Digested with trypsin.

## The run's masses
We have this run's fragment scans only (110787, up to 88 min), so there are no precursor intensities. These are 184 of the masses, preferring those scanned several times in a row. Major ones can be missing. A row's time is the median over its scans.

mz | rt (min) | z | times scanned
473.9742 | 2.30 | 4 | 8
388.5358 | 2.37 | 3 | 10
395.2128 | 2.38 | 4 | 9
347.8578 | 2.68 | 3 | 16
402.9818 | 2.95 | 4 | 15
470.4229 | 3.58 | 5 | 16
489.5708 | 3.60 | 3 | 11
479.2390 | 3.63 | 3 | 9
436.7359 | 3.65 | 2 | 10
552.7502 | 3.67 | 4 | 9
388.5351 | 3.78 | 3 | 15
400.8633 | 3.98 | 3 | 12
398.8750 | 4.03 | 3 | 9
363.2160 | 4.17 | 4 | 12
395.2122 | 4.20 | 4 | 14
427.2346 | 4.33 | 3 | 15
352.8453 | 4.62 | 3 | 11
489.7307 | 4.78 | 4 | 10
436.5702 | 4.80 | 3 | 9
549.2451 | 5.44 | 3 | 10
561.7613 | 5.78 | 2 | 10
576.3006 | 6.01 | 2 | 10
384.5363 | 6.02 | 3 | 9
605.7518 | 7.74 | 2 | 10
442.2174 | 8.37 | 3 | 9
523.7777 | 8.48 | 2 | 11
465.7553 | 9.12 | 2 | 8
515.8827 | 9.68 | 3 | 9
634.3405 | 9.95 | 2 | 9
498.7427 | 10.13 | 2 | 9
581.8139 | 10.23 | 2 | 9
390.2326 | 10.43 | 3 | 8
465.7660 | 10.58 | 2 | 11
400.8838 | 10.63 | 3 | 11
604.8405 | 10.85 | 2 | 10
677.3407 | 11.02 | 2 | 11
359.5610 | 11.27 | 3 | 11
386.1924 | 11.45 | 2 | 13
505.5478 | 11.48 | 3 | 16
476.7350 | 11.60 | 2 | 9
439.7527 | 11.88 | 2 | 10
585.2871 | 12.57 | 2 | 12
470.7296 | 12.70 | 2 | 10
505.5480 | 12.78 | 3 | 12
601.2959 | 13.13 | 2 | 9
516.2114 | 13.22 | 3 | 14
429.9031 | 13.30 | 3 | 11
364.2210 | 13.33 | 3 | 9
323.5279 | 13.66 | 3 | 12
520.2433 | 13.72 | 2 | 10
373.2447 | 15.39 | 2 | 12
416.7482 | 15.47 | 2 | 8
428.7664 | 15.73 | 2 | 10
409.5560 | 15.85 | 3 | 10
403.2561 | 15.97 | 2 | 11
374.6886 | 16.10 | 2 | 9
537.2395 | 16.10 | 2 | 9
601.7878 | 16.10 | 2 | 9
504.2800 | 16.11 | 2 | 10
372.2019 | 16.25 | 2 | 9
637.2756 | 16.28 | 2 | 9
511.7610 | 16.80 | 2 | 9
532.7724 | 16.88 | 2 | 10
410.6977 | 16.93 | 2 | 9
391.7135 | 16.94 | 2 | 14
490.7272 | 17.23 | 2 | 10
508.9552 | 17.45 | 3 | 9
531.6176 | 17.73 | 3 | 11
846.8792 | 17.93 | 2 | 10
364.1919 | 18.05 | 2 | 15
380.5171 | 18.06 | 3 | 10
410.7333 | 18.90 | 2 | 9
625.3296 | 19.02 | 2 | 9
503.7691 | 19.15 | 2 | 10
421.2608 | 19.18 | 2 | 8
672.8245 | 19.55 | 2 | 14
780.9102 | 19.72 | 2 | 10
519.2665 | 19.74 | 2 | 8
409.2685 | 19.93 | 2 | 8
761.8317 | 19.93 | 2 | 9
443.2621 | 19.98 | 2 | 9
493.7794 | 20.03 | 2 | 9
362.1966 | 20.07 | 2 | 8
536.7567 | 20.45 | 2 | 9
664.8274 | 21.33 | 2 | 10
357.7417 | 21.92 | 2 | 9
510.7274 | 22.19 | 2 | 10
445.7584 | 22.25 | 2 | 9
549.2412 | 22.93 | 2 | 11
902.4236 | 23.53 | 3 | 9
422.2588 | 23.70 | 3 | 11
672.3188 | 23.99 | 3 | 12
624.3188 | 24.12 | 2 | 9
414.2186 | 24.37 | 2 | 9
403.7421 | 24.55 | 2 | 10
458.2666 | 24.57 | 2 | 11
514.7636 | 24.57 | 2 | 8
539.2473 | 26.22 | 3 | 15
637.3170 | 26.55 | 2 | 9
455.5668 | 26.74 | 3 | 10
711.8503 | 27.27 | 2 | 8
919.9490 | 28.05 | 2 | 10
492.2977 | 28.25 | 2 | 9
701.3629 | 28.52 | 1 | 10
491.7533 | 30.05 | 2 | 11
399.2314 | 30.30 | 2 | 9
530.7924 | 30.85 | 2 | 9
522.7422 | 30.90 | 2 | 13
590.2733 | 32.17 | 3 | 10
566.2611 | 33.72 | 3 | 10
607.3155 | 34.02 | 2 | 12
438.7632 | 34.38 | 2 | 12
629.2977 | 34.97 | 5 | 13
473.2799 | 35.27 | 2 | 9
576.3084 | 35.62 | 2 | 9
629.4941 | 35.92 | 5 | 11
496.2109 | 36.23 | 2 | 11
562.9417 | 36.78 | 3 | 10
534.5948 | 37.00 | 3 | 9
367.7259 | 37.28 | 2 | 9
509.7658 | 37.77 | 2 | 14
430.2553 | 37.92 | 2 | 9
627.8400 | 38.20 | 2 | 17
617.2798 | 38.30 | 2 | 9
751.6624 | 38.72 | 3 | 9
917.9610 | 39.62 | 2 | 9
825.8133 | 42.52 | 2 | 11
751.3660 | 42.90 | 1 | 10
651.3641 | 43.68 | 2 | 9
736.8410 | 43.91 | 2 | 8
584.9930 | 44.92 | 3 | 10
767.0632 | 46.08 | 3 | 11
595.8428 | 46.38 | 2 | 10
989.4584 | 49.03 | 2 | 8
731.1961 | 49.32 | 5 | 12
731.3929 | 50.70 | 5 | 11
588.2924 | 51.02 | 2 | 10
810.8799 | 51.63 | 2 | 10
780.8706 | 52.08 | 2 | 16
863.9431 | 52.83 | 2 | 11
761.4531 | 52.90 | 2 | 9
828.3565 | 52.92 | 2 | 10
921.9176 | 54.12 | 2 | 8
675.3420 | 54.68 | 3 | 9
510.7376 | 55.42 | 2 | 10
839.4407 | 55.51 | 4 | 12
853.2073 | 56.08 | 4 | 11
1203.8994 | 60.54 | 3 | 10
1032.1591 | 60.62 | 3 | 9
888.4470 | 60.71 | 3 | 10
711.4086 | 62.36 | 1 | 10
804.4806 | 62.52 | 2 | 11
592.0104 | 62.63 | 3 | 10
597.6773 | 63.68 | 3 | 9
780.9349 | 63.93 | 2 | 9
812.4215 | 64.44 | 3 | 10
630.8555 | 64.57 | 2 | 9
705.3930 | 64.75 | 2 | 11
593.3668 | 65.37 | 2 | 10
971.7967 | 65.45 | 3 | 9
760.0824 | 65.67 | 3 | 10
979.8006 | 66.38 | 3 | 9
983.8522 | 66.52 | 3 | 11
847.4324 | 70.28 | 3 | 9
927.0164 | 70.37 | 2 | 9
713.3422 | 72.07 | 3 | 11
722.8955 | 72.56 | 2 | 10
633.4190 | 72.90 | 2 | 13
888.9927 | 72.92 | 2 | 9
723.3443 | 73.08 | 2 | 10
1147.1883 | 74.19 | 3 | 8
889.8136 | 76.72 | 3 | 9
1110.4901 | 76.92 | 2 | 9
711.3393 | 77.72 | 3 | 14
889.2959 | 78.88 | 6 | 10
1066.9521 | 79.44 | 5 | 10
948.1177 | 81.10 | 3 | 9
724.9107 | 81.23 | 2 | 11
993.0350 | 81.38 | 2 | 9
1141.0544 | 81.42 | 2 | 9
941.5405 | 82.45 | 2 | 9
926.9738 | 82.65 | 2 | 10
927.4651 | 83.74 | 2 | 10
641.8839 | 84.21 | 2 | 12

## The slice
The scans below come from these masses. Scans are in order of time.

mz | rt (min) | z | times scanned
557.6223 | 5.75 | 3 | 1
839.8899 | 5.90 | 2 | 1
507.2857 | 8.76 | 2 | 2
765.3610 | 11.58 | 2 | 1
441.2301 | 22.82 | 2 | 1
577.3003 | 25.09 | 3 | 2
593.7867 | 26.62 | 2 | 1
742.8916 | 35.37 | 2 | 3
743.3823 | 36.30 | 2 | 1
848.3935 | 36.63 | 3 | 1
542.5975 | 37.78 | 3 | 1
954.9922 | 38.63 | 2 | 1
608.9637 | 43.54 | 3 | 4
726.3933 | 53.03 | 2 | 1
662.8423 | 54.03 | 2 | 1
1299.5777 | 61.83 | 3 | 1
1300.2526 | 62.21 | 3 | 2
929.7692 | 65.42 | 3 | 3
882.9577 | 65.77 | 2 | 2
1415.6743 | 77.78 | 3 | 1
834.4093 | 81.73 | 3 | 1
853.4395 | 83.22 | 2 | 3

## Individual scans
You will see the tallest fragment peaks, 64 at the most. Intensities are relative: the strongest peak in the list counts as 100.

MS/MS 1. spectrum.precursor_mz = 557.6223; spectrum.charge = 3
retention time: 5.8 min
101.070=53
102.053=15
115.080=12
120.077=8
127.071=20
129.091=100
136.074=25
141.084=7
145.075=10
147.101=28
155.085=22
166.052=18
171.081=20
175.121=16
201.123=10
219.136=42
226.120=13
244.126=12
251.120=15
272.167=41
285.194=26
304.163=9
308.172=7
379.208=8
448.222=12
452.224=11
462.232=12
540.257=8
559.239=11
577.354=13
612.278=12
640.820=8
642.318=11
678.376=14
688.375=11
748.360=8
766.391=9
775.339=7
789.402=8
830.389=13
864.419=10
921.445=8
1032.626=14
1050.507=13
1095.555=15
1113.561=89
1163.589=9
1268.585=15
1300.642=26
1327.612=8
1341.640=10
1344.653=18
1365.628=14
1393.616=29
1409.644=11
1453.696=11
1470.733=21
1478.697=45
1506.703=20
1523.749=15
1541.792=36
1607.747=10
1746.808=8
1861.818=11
Identified fragments:
678.376,y6
1050.507,y9
1163.589,y10
1300.642,y11
1470.733,y13
1541.792,y14
864.419,b9
1523.749,b15
789.402,y7-NH3
452.224,y8-H2O²⁺
642.318,y11-NH3²⁺
1506.703,b15-NH3
101.070,a2
308.172,int. GIH
379.208,int. AGIH
Suggested sequence: GAAGIHIEDQTSTNKK at M+1, 99%

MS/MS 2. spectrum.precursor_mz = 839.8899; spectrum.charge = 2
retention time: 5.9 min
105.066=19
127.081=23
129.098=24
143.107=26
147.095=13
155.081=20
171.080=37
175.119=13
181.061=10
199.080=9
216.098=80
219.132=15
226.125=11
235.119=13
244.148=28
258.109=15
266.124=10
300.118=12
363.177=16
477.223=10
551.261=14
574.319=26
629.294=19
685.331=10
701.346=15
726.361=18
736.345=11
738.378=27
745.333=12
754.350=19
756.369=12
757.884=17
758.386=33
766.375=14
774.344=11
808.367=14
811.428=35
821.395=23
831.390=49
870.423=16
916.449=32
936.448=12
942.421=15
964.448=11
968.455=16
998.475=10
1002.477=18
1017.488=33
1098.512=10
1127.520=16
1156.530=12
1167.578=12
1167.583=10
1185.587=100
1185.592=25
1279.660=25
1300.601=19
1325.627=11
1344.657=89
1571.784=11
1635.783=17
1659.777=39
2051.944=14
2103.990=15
Identified fragments:
701.346,y6
916.449,y9
1017.488,y10
1185.587,y12
1300.601,y13
216.098,b2
1167.578,y12-H2O
831.390,parent-NH3²⁺
Suggested sequence: SQYDPATSGANSQQPK, 90%

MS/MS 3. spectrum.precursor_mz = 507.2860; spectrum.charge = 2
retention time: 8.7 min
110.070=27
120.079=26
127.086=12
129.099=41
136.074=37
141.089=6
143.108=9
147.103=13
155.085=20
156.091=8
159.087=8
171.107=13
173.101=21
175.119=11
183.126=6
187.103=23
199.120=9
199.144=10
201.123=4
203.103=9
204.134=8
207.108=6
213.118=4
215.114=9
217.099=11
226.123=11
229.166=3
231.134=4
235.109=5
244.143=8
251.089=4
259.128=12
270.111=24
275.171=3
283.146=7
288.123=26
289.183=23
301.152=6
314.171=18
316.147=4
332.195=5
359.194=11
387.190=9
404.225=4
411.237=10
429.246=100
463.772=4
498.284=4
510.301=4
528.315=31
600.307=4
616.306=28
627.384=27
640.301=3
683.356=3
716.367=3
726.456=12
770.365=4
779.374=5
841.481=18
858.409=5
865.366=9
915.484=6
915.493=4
Identified fragments:
204.134,y2
275.171,y3
332.195,y4
429.246,y5
528.315,y6
627.384,y7
726.456,y8
841.481,y9
288.123,b3
387.190,b4
270.111,b3-H2O
359.194,a4
498.284,parent-H2O²⁺
314.171,int. DVV
Suggested sequence: ATDVVVPGAGK, 99%

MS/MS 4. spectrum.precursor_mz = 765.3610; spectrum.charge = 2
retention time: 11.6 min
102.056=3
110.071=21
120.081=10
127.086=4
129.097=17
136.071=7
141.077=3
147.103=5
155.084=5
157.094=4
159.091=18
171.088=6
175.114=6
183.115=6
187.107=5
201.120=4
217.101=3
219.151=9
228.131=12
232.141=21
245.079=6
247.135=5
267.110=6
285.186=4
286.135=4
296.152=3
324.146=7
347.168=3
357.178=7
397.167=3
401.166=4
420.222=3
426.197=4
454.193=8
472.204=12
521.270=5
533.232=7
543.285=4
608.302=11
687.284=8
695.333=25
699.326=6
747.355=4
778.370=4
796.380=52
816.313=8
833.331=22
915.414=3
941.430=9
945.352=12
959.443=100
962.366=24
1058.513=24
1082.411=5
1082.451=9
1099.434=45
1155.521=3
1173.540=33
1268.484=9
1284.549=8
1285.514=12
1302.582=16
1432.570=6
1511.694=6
Identified fragments:
420.222,y4
521.270,y5
608.302,y6
695.333,y7
796.380,y8
959.443,y9
1058.513,y10
1173.540,y11
1302.582,y12
228.131,b3
357.178,b4
472.204,b5
778.370,y8-H2O
941.430,y9-H2O
1155.521,y11-H2O
454.193,b5-H2O
245.079,int. ED
401.166,int. GVED
102.056,Imm-E
Suggested sequence: AGVEDVYTSSTGSTR, 99%

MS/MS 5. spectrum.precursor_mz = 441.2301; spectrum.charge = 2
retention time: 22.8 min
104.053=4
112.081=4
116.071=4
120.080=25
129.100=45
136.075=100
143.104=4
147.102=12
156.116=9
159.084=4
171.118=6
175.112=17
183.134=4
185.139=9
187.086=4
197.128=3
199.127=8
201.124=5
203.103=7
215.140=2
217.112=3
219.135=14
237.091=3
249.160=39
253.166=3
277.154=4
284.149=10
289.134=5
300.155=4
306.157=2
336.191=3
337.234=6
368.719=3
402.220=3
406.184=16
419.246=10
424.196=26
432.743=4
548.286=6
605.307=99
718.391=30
Identified fragments:
306.157,y2
419.246,y3
548.286,y4
605.307,y5
718.391,y6
277.154,b2
289.134,y2-NH3
402.220,y3-NH3
249.160,a2
300.155,int. LGE
104.053,Imm-M
136.075,Imm-Y
Suggested sequence: YLGEIMR, 99%

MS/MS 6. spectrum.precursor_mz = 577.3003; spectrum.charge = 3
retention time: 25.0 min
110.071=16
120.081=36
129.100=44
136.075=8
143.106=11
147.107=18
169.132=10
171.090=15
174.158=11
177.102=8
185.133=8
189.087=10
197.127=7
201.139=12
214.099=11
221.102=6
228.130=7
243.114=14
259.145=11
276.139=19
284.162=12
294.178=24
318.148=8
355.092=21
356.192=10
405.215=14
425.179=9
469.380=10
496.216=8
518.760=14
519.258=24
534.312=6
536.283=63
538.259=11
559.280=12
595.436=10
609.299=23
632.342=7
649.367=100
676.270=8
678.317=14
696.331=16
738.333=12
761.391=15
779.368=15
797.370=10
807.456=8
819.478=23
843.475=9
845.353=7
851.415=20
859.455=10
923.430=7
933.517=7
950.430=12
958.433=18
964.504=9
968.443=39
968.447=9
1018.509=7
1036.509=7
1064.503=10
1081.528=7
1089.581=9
Identified fragments:
294.178,y2
536.283,y4
649.367,y5
819.478,y7
933.517,y8
538.259,b5
609.299,b6
696.331,b7
968.443,b10
1081.528,b11
405.215,y3-NH3
519.258,y4-NH3
632.342,y5-NH3
678.317,b7-H2O
779.368,b8-H2O
950.430,b10-H2O
1064.503,b11-NH3
189.087,int. ST
356.192,int. INQ
425.179,int. ATHD
110.071,Imm-H
120.081,Imm-F
Suggested sequence: IATHDASTNGLINQFK, 99%

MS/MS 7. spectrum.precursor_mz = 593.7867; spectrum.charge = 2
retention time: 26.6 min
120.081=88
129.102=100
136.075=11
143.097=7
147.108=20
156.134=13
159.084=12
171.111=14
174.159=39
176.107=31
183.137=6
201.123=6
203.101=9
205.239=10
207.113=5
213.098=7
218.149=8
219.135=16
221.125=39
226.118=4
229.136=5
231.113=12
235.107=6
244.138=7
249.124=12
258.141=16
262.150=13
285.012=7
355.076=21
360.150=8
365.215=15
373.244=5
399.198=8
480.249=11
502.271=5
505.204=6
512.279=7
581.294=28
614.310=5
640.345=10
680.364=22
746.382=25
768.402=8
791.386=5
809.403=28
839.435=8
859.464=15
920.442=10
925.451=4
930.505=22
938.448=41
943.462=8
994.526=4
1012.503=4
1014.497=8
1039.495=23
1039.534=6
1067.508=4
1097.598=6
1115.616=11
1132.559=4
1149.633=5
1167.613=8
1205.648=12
Identified fragments:
218.149,y2
365.215,y3
480.249,y4
581.294,y5
680.364,y6
809.403,y7
938.448,y8
1039.495,y9
249.124,b2
129.102,y1-H2O
201.123,y2-NH3
791.386,y7-H2O
920.442,y8-H2O
231.113,b2-H2O
360.150,b3-H2O
221.125,a2
120.081,Imm-F
Suggested sequence: FTEEVTDFAK, 99%

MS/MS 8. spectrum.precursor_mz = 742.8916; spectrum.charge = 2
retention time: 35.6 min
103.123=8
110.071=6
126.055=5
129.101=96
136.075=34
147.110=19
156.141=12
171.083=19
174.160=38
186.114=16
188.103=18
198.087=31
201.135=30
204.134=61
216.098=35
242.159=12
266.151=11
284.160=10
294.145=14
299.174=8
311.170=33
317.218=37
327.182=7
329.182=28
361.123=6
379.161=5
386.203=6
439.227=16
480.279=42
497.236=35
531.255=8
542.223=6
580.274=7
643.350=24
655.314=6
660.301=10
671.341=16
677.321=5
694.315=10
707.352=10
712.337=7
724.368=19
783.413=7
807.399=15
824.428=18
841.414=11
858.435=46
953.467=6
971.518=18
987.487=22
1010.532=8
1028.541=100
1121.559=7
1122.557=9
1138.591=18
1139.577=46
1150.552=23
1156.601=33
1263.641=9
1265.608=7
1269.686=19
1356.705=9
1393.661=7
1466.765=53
Identified fragments:
204.134,y2
317.218,y3
480.279,y4
643.350,y5
858.435,y7
971.518,y8
1028.541,y9
1156.601,y10
1269.686,y11
1356.705,y12
216.098,b2
329.182,b3
129.101,y1-H2O
841.414,y7-NH3
1010.532,y9-H2O
1138.591,y10-H2O
1139.577,y10-NH3
198.087,b2-H2O
311.170,b3-H2O
439.227,b4-H2O
497.236,b5-NH3
724.368,b7-NH3
824.428,b8-H2O
987.487,b9-H2O
1150.552,b10-H2O
1263.641,b11-H2O
188.103,a2
299.174,int. IQG
379.161,int. NTY
386.203,int. SIQG
542.223,int. NTYY
136.075,Imm-Y
Suggested sequence: QSIQGLNTYYLGK, 99%

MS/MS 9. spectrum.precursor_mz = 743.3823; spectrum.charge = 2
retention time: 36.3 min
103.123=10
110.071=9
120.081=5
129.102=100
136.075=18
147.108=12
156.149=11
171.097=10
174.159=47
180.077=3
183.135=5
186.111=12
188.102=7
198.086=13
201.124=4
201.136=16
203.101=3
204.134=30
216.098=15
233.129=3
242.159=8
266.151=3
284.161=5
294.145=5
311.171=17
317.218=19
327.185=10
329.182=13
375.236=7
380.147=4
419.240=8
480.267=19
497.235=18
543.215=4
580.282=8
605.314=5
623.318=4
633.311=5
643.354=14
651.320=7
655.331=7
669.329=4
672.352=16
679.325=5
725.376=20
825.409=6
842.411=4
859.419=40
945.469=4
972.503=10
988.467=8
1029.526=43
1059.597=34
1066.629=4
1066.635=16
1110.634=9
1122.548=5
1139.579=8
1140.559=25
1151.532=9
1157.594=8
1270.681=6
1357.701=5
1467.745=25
Relative to scan 8, this peptide measures about 0.98 Da heavier. Shared peaks include scan 8's b2, b3, y2 and y3. Moved by the same mass: that scan's y7 to 859.419, y8 to 972.503, y9 to 1029.526, y10 to 1157.594, y12 to 1357.701.
Identified fragments:
204.134,y2
317.218,y3
859.419,y7
972.503,y8
1029.526,y9
1157.594,y10
1357.701,y12
216.098,b2
329.182,b3
129.102,y1-H2O
1139.579,y10-H2O
1140.559,y10-NH3
198.086,b2-H2O
311.171,b3-H2O
497.235,b5-NH3
825.409,b8-H2O
988.467,b9-H2O
1151.532,b10-H2O
188.102,a2
380.147,int. N(deam)TY
136.075,Imm-Y
Suggested sequence: QSIQGLN(deam)TYYLGK, 95%

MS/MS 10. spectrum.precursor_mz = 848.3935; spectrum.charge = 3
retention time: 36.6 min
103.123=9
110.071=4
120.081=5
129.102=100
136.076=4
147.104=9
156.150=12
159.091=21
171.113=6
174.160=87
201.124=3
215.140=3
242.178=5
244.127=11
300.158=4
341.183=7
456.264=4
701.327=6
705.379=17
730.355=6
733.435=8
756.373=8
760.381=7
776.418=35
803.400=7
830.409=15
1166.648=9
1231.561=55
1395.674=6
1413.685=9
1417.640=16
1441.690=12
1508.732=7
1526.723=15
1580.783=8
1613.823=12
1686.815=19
Identified fragments: no ion series assigned
Suggested sequence: no reliable match

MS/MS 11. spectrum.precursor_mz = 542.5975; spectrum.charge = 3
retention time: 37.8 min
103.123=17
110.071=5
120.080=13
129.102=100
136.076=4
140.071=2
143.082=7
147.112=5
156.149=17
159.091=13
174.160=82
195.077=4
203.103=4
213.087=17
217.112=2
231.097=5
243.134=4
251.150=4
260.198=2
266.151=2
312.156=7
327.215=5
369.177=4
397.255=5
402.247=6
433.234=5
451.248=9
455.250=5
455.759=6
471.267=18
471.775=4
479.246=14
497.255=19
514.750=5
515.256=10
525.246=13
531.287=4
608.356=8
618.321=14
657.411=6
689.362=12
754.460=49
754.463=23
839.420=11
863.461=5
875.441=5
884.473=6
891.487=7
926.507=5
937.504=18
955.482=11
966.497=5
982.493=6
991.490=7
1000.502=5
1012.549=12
Identified fragments:
402.247,y4
531.287,y5
266.151,y5²⁺
618.321,y6
689.362,y7
875.441,y8
243.134,b2
327.215,y3-H2O
120.080,Imm-F
159.091,Imm-W
Suggested sequence: IETGNFSWASEGVAR at M+2, 90%

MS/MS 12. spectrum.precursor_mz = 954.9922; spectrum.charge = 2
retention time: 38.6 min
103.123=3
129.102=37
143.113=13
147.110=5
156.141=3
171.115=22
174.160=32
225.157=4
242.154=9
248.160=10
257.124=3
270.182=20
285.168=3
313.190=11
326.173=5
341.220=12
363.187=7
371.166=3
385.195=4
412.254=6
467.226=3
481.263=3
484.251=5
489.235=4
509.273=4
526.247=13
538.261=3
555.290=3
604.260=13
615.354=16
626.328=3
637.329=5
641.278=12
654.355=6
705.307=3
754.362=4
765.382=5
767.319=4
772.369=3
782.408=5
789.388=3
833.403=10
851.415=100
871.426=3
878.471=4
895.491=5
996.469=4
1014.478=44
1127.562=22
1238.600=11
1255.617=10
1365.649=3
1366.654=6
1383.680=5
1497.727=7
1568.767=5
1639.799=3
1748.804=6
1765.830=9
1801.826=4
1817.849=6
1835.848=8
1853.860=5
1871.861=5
Identified fragments:
248.160,y2
363.187,y3
526.247,y4
641.278,y5
754.362,y6
851.415,y7
1014.478,y8
1127.562,y9
1255.617,y10
1383.680,y11
1497.727,y12
1568.767,y13
1639.799,y14
171.115,b2
270.182,b3
341.220,b4
412.254,b5
654.355,b7
782.408,b8
895.491,b9
129.102,y1-H2O
833.403,y7-H2O
996.469,y8-H2O
1238.600,y10-NH3
1366.654,y11-NH3
509.273,b6-NH3
637.329,b7-NH3
765.382,b8-NH3
878.471,b9-NH3
257.124,int. QQ
326.173,int. PLD
371.166,int. NQQ
484.251,int. NQQL
489.235,int. YPLD
604.260,int. PLDYD
705.307,int. PLDYDT
Suggested sequence: AVVAANQQLYPLDYDTK, 99%

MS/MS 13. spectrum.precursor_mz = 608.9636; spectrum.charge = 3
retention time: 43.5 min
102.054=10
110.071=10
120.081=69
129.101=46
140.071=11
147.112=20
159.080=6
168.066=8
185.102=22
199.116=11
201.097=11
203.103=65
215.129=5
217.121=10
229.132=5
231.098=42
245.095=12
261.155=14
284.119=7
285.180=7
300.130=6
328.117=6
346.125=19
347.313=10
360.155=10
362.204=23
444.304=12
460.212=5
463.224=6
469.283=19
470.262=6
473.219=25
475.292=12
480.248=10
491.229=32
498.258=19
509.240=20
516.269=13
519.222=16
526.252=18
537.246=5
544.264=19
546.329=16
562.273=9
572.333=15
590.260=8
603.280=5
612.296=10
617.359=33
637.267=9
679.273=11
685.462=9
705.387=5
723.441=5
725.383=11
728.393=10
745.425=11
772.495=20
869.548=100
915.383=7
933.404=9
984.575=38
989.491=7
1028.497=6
Identified fragments:
147.112,y1
261.155,y2
362.204,y3
475.292,y4
546.329,y5
617.359,y6
745.425,y7
603.280,b6
933.404,b9
728.393,y7-NH3
989.491,y9-NH3
915.383,b9-H2O
129.101,a2
360.155,int. PFD
102.054,Imm-E
120.081,Imm-F
Suggested sequence: VGSPFDESNFQAAITNK, 99%

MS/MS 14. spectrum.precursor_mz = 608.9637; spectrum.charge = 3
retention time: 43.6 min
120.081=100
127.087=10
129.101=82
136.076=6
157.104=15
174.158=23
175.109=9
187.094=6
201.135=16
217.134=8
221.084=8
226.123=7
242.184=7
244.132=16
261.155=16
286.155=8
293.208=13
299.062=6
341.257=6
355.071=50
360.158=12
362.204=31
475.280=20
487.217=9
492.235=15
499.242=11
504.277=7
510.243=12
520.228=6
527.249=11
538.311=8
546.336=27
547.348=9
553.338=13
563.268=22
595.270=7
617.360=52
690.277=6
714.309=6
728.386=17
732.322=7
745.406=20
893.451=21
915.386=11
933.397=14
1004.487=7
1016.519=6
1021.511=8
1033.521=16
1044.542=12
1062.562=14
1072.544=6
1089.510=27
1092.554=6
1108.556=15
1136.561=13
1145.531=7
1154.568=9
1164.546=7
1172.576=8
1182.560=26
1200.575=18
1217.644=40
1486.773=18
Same precursor as scan 13 and at about the same time. Recurring here: scan 13's b9, y2, y3 and y6.
Identified fragments:
261.155,y2
362.204,y3
475.280,y4
617.360,y6
745.406,y7
244.132,b3
732.322,b7
933.397,b9
728.386,y7-NH3
714.309,b7-H2O
915.386,b9-H2O
129.101,a2
360.158,int. PFD
690.277,int. PFDESN
120.081,Imm-F
Suggested sequence: VGSPFDESNFQAAITNK, 99%

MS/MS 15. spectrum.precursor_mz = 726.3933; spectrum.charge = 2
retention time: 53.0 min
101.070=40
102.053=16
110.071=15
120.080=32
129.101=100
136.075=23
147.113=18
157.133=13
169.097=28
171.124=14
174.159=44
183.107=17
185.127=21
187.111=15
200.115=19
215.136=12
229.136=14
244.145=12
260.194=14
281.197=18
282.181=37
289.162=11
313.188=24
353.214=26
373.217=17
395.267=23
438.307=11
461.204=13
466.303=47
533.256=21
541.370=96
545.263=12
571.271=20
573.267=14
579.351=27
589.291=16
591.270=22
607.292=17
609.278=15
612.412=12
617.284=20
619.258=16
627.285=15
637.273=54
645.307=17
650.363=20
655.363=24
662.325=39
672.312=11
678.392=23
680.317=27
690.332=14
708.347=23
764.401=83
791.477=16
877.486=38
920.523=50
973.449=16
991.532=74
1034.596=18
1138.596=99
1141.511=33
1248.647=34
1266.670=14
Identified fragments:
289.162,y2
650.363,y5
764.401,y6
877.486,y7
991.532,y8
1138.596,y9
1266.670,y10
185.127,b2
313.188,b3
1248.647,y10-H2O
157.133,a2
101.070,Imm-Q
120.080,Imm-F
Suggested sequence: IAQFNINTFINR at M+1, 99%

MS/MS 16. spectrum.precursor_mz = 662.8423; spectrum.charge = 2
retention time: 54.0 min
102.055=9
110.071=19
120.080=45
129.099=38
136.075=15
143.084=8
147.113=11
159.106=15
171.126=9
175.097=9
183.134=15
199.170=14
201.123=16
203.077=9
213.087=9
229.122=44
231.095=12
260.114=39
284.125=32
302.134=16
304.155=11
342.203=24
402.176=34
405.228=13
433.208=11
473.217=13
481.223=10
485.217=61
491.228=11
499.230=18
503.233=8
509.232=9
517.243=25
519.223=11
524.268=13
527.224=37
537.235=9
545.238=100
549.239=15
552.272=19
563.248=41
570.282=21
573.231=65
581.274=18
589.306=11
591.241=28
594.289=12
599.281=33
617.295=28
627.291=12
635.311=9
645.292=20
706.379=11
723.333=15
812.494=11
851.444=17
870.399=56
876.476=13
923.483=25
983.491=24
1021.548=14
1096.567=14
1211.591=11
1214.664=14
Identified fragments:
147.113,y1
594.289,y5
723.333,y6
870.399,y7
983.491,y8
1096.567,y9
1211.591,y10
229.122,b2
342.203,b3
201.123,a2
102.055,Imm-E
120.080,Imm-F
Suggested sequence: IDLLFEENGFK, 99%

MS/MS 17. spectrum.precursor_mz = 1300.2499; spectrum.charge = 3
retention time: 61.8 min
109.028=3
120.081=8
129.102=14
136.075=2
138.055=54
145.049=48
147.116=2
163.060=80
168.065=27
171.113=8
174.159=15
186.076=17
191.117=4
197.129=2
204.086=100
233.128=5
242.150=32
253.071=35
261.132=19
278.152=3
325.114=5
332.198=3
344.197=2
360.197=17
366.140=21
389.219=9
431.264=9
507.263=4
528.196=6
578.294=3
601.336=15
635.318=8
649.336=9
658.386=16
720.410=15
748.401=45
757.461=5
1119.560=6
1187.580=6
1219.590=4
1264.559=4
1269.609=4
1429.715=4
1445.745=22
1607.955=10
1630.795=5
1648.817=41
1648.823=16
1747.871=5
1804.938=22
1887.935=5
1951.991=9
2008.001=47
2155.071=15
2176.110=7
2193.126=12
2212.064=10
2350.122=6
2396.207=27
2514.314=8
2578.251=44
Identified fragments:
431.264,y4
658.386,y6
757.461,y7
1445.745,y13
1804.938,y16
1951.991,y17
171.113,b2
242.150,b3
389.219,b4
649.336,b6
748.401,b7
129.102,y1-H2O
720.410,a7
138.055,HexNAc fragment
168.065,HexNAc-2H2O
186.076,HexNAc-H2O
204.086,HexNAc
366.140,HexHexNAc
528.196,Hex2HexNAc
2193.126,Y0
2396.207,Y1
197.129,int. VP
332.198,int. IAF
507.263,int. FPYV
120.081,Imm-F
136.075,Imm-Y
Suggested sequence: GIAFPYVPDNNTFVNLGLNK carrying about 1705 Da of N-glycan of unsettled composition, taking the precursor as the M+1 isotope peak, 90%

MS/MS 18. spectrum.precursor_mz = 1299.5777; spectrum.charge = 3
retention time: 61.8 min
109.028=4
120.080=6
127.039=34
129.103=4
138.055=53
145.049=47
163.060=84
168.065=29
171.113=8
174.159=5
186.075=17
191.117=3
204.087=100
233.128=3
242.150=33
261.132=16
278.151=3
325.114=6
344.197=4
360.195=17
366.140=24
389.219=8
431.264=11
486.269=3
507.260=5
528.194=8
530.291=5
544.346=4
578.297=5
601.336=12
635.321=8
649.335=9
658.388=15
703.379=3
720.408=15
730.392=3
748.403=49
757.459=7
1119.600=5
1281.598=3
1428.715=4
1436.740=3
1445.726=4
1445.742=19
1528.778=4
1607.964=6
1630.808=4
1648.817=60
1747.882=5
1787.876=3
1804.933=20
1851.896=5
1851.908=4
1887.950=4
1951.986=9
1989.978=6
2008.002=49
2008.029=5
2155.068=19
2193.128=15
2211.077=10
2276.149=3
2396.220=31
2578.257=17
Identified fragments:
431.264,y4
544.346,y5
658.388,y6
757.459,y7
1445.742,y13
1804.933,y16
1951.986,y17
171.113,b2
242.150,b3
389.219,b4
486.269,b5
649.335,b6
748.403,b7
129.103,y1-H2O
1428.715,y13-NH3
730.392,b7-H2O
720.408,a7
138.055,HexNAc fragment
168.065,HexNAc-2H2O
186.075,HexNAc-H2O
204.087,HexNAc
366.140,HexHexNAc
528.194,Hex2HexNAc
2193.128,Y0
2396.220,Y1
507.260,int. FPYV
120.080,Imm-F
Suggested sequence: GIAFPYVPDN(HexNAc2Hex8)NTFVNLGLNK at M+1, 90%

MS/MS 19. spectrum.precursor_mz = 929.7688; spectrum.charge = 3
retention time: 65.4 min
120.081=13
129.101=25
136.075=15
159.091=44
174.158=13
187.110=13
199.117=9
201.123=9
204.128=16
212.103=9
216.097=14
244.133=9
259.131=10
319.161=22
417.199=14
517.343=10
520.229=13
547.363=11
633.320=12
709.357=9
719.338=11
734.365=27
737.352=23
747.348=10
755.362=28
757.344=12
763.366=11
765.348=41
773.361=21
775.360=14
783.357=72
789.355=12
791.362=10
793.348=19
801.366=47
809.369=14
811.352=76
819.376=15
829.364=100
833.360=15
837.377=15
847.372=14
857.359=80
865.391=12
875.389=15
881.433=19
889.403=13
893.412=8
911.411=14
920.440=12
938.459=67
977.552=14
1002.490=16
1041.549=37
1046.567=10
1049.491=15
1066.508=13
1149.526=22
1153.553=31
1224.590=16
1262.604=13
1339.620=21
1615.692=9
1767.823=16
Identified fragments:
319.161,y3
633.320,y6
734.365,y7
881.433,y8
938.459,y9
1066.508,y10
1153.553,y11
1224.590,y12
1339.620,y13
893.412,y16²⁺
201.123,b2
417.199,b4
775.360,b7
889.403,b9
1002.490,b10
1149.526,b11
1262.604,b12
129.101,y1-H2O
187.110,y2-NH3
920.440,y9-H2O
1049.491,y10-NH3
1767.823,y16-H2O
757.344,b7-H2O
120.081,Imm-F
159.091,Imm-W
Suggested sequence: ISESPNFGGIM(ox)LWDASQGFTNTVDGK, 99%

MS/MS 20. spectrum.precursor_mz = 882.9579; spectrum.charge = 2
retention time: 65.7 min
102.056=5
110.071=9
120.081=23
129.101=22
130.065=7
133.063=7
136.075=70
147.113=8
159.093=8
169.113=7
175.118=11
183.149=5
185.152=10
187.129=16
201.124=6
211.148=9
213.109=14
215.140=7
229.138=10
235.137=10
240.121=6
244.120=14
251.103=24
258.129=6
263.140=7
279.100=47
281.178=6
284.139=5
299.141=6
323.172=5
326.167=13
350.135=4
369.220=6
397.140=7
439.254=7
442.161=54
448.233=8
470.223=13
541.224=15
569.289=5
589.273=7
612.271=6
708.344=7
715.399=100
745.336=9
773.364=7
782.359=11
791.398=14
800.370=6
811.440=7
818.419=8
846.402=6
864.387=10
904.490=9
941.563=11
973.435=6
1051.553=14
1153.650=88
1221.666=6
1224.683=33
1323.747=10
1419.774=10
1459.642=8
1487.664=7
Identified fragments:
147.113,y1
448.233,y4
715.399,y7
941.563,y9
1153.650,y11
1224.683,y12
1323.747,y13
279.100,b2
442.161,b3
541.224,b4
612.271,b5
129.101,y1-H2O
251.103,a2
201.124,int. LS
263.140,int. YV
439.254,int. PDLL
470.223,int. PGLSD
569.289,int. PGLSDV
136.075,Imm-Y
Suggested sequence: DYYVAPDLLPGLSDVK, 99%

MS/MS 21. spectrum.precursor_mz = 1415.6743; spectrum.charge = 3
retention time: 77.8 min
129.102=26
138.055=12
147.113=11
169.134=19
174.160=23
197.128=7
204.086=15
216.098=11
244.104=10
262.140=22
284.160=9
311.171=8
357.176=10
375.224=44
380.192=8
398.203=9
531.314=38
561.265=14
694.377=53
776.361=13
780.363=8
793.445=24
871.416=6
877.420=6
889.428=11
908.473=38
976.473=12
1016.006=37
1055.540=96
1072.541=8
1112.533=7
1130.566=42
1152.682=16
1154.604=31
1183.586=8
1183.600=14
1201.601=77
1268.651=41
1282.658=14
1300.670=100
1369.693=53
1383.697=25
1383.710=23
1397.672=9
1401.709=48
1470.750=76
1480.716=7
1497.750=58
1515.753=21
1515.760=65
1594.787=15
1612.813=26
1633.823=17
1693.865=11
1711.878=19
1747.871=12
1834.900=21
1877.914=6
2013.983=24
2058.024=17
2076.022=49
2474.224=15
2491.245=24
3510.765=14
Identified fragments: no ion series assigned
Suggested sequence: not identified

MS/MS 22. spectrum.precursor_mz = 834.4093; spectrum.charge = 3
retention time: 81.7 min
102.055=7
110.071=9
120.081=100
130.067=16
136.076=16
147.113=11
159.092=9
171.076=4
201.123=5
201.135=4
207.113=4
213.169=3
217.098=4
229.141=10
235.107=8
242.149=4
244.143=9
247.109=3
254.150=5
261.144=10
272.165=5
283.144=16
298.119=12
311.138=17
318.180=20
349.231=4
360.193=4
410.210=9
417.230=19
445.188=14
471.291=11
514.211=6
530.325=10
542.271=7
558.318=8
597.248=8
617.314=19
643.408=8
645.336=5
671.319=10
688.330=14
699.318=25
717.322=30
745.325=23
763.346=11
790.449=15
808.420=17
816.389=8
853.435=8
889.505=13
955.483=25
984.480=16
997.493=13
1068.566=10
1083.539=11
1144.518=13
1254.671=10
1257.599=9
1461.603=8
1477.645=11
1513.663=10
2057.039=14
Identified fragments:
147.113,y1
318.180,y3
530.325,y5
643.408,y6
790.449,y7
889.505,y8
2057.039,y19
298.119,b2
445.188,b3
1513.663,b13
514.211,b4-H2O
1083.539,b19-H2O²⁺
360.193,int. VM(ox)L
102.055,Imm-E
110.071,Imm-H
120.081,Imm-F
159.092,Imm-W
Suggested sequence: (pyro)-QWFSTVNQHASEDVVM(ox)LLVGNK, 90%

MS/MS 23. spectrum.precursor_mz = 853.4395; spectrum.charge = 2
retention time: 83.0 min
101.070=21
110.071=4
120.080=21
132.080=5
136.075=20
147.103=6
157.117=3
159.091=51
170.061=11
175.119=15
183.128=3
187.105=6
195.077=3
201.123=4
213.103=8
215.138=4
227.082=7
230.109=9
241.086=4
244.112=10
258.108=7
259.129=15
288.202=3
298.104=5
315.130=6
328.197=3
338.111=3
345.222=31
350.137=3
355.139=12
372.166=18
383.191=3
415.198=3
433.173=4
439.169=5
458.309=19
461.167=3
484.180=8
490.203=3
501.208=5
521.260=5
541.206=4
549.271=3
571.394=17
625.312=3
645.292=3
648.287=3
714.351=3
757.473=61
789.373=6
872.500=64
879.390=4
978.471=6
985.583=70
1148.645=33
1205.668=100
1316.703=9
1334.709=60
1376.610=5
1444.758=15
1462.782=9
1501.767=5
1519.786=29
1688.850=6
Identified fragments:
175.119,y1
288.202,y2
345.222,y3
458.309,y4
571.394,y5
757.473,y6
872.500,y7
985.583,y8
1148.645,y9
1205.668,y10
1334.709,y11
1462.782,y12
1519.786,y13
244.112,b2
372.166,b3
501.208,b4
328.197,y3-NH3
1316.703,y11-H2O
1444.758,y12-H2O
1501.767,y13-H2O
355.139,b3-NH3
484.180,b4-NH3
541.206,b5-NH3
258.108,int. QE
315.130,int. GQE
350.137,int. EGY
415.198,int. IDW
101.070,Imm-Q
136.075,Imm-Y
159.091,Imm-W
Suggested sequence: WGQEGYIDWLIGLR, 99%

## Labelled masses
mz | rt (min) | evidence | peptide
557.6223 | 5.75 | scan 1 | GAAGIHIEDQTSTNKK at M+1
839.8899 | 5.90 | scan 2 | SQYDPATSGANSQQPK
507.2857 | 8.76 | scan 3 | ATDVVVPGAGK
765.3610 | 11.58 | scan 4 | AGVEDVYTSSTGSTR
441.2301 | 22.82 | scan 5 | YLGEIMR
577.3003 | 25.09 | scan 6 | IATHDASTNGLINQFK
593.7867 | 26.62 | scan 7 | FTEEVTDFAK
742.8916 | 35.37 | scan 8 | QSIQGLNTYYLGK
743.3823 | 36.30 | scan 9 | QSIQGLN(deam)TYYLGK
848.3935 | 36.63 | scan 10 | unknown
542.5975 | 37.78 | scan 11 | IETGNFSWASEGVAR at M+2
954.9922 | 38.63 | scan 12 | AVVAANQQLYPLDYDTK
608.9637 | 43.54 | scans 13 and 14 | VGSPFDESNFQAAITNK
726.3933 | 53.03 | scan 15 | IAQFNINTFINR at M+1
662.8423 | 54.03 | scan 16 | IDLLFEENGFK
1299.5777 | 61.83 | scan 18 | GIAFPYVPDN(HexNAc2Hex8)NTFVNLGLNK at M+1
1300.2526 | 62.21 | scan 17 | GIAFPYVPDNNTFVNLGLNK carrying about 1705 Da of N-glycan of unsettled composition, taking the precursor as the M+1 isotope peak
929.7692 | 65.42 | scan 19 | ISESPNFGGIM(ox)LWDASQGFTNTVDGK
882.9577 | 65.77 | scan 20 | DYYVAPDLLPGLSDVK
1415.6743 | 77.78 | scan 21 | unknown
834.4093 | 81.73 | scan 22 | (pyro)-QWFSTVNQHASEDVVM(ox)LLVGNK
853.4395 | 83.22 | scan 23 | WGQEGYIDWLIGLR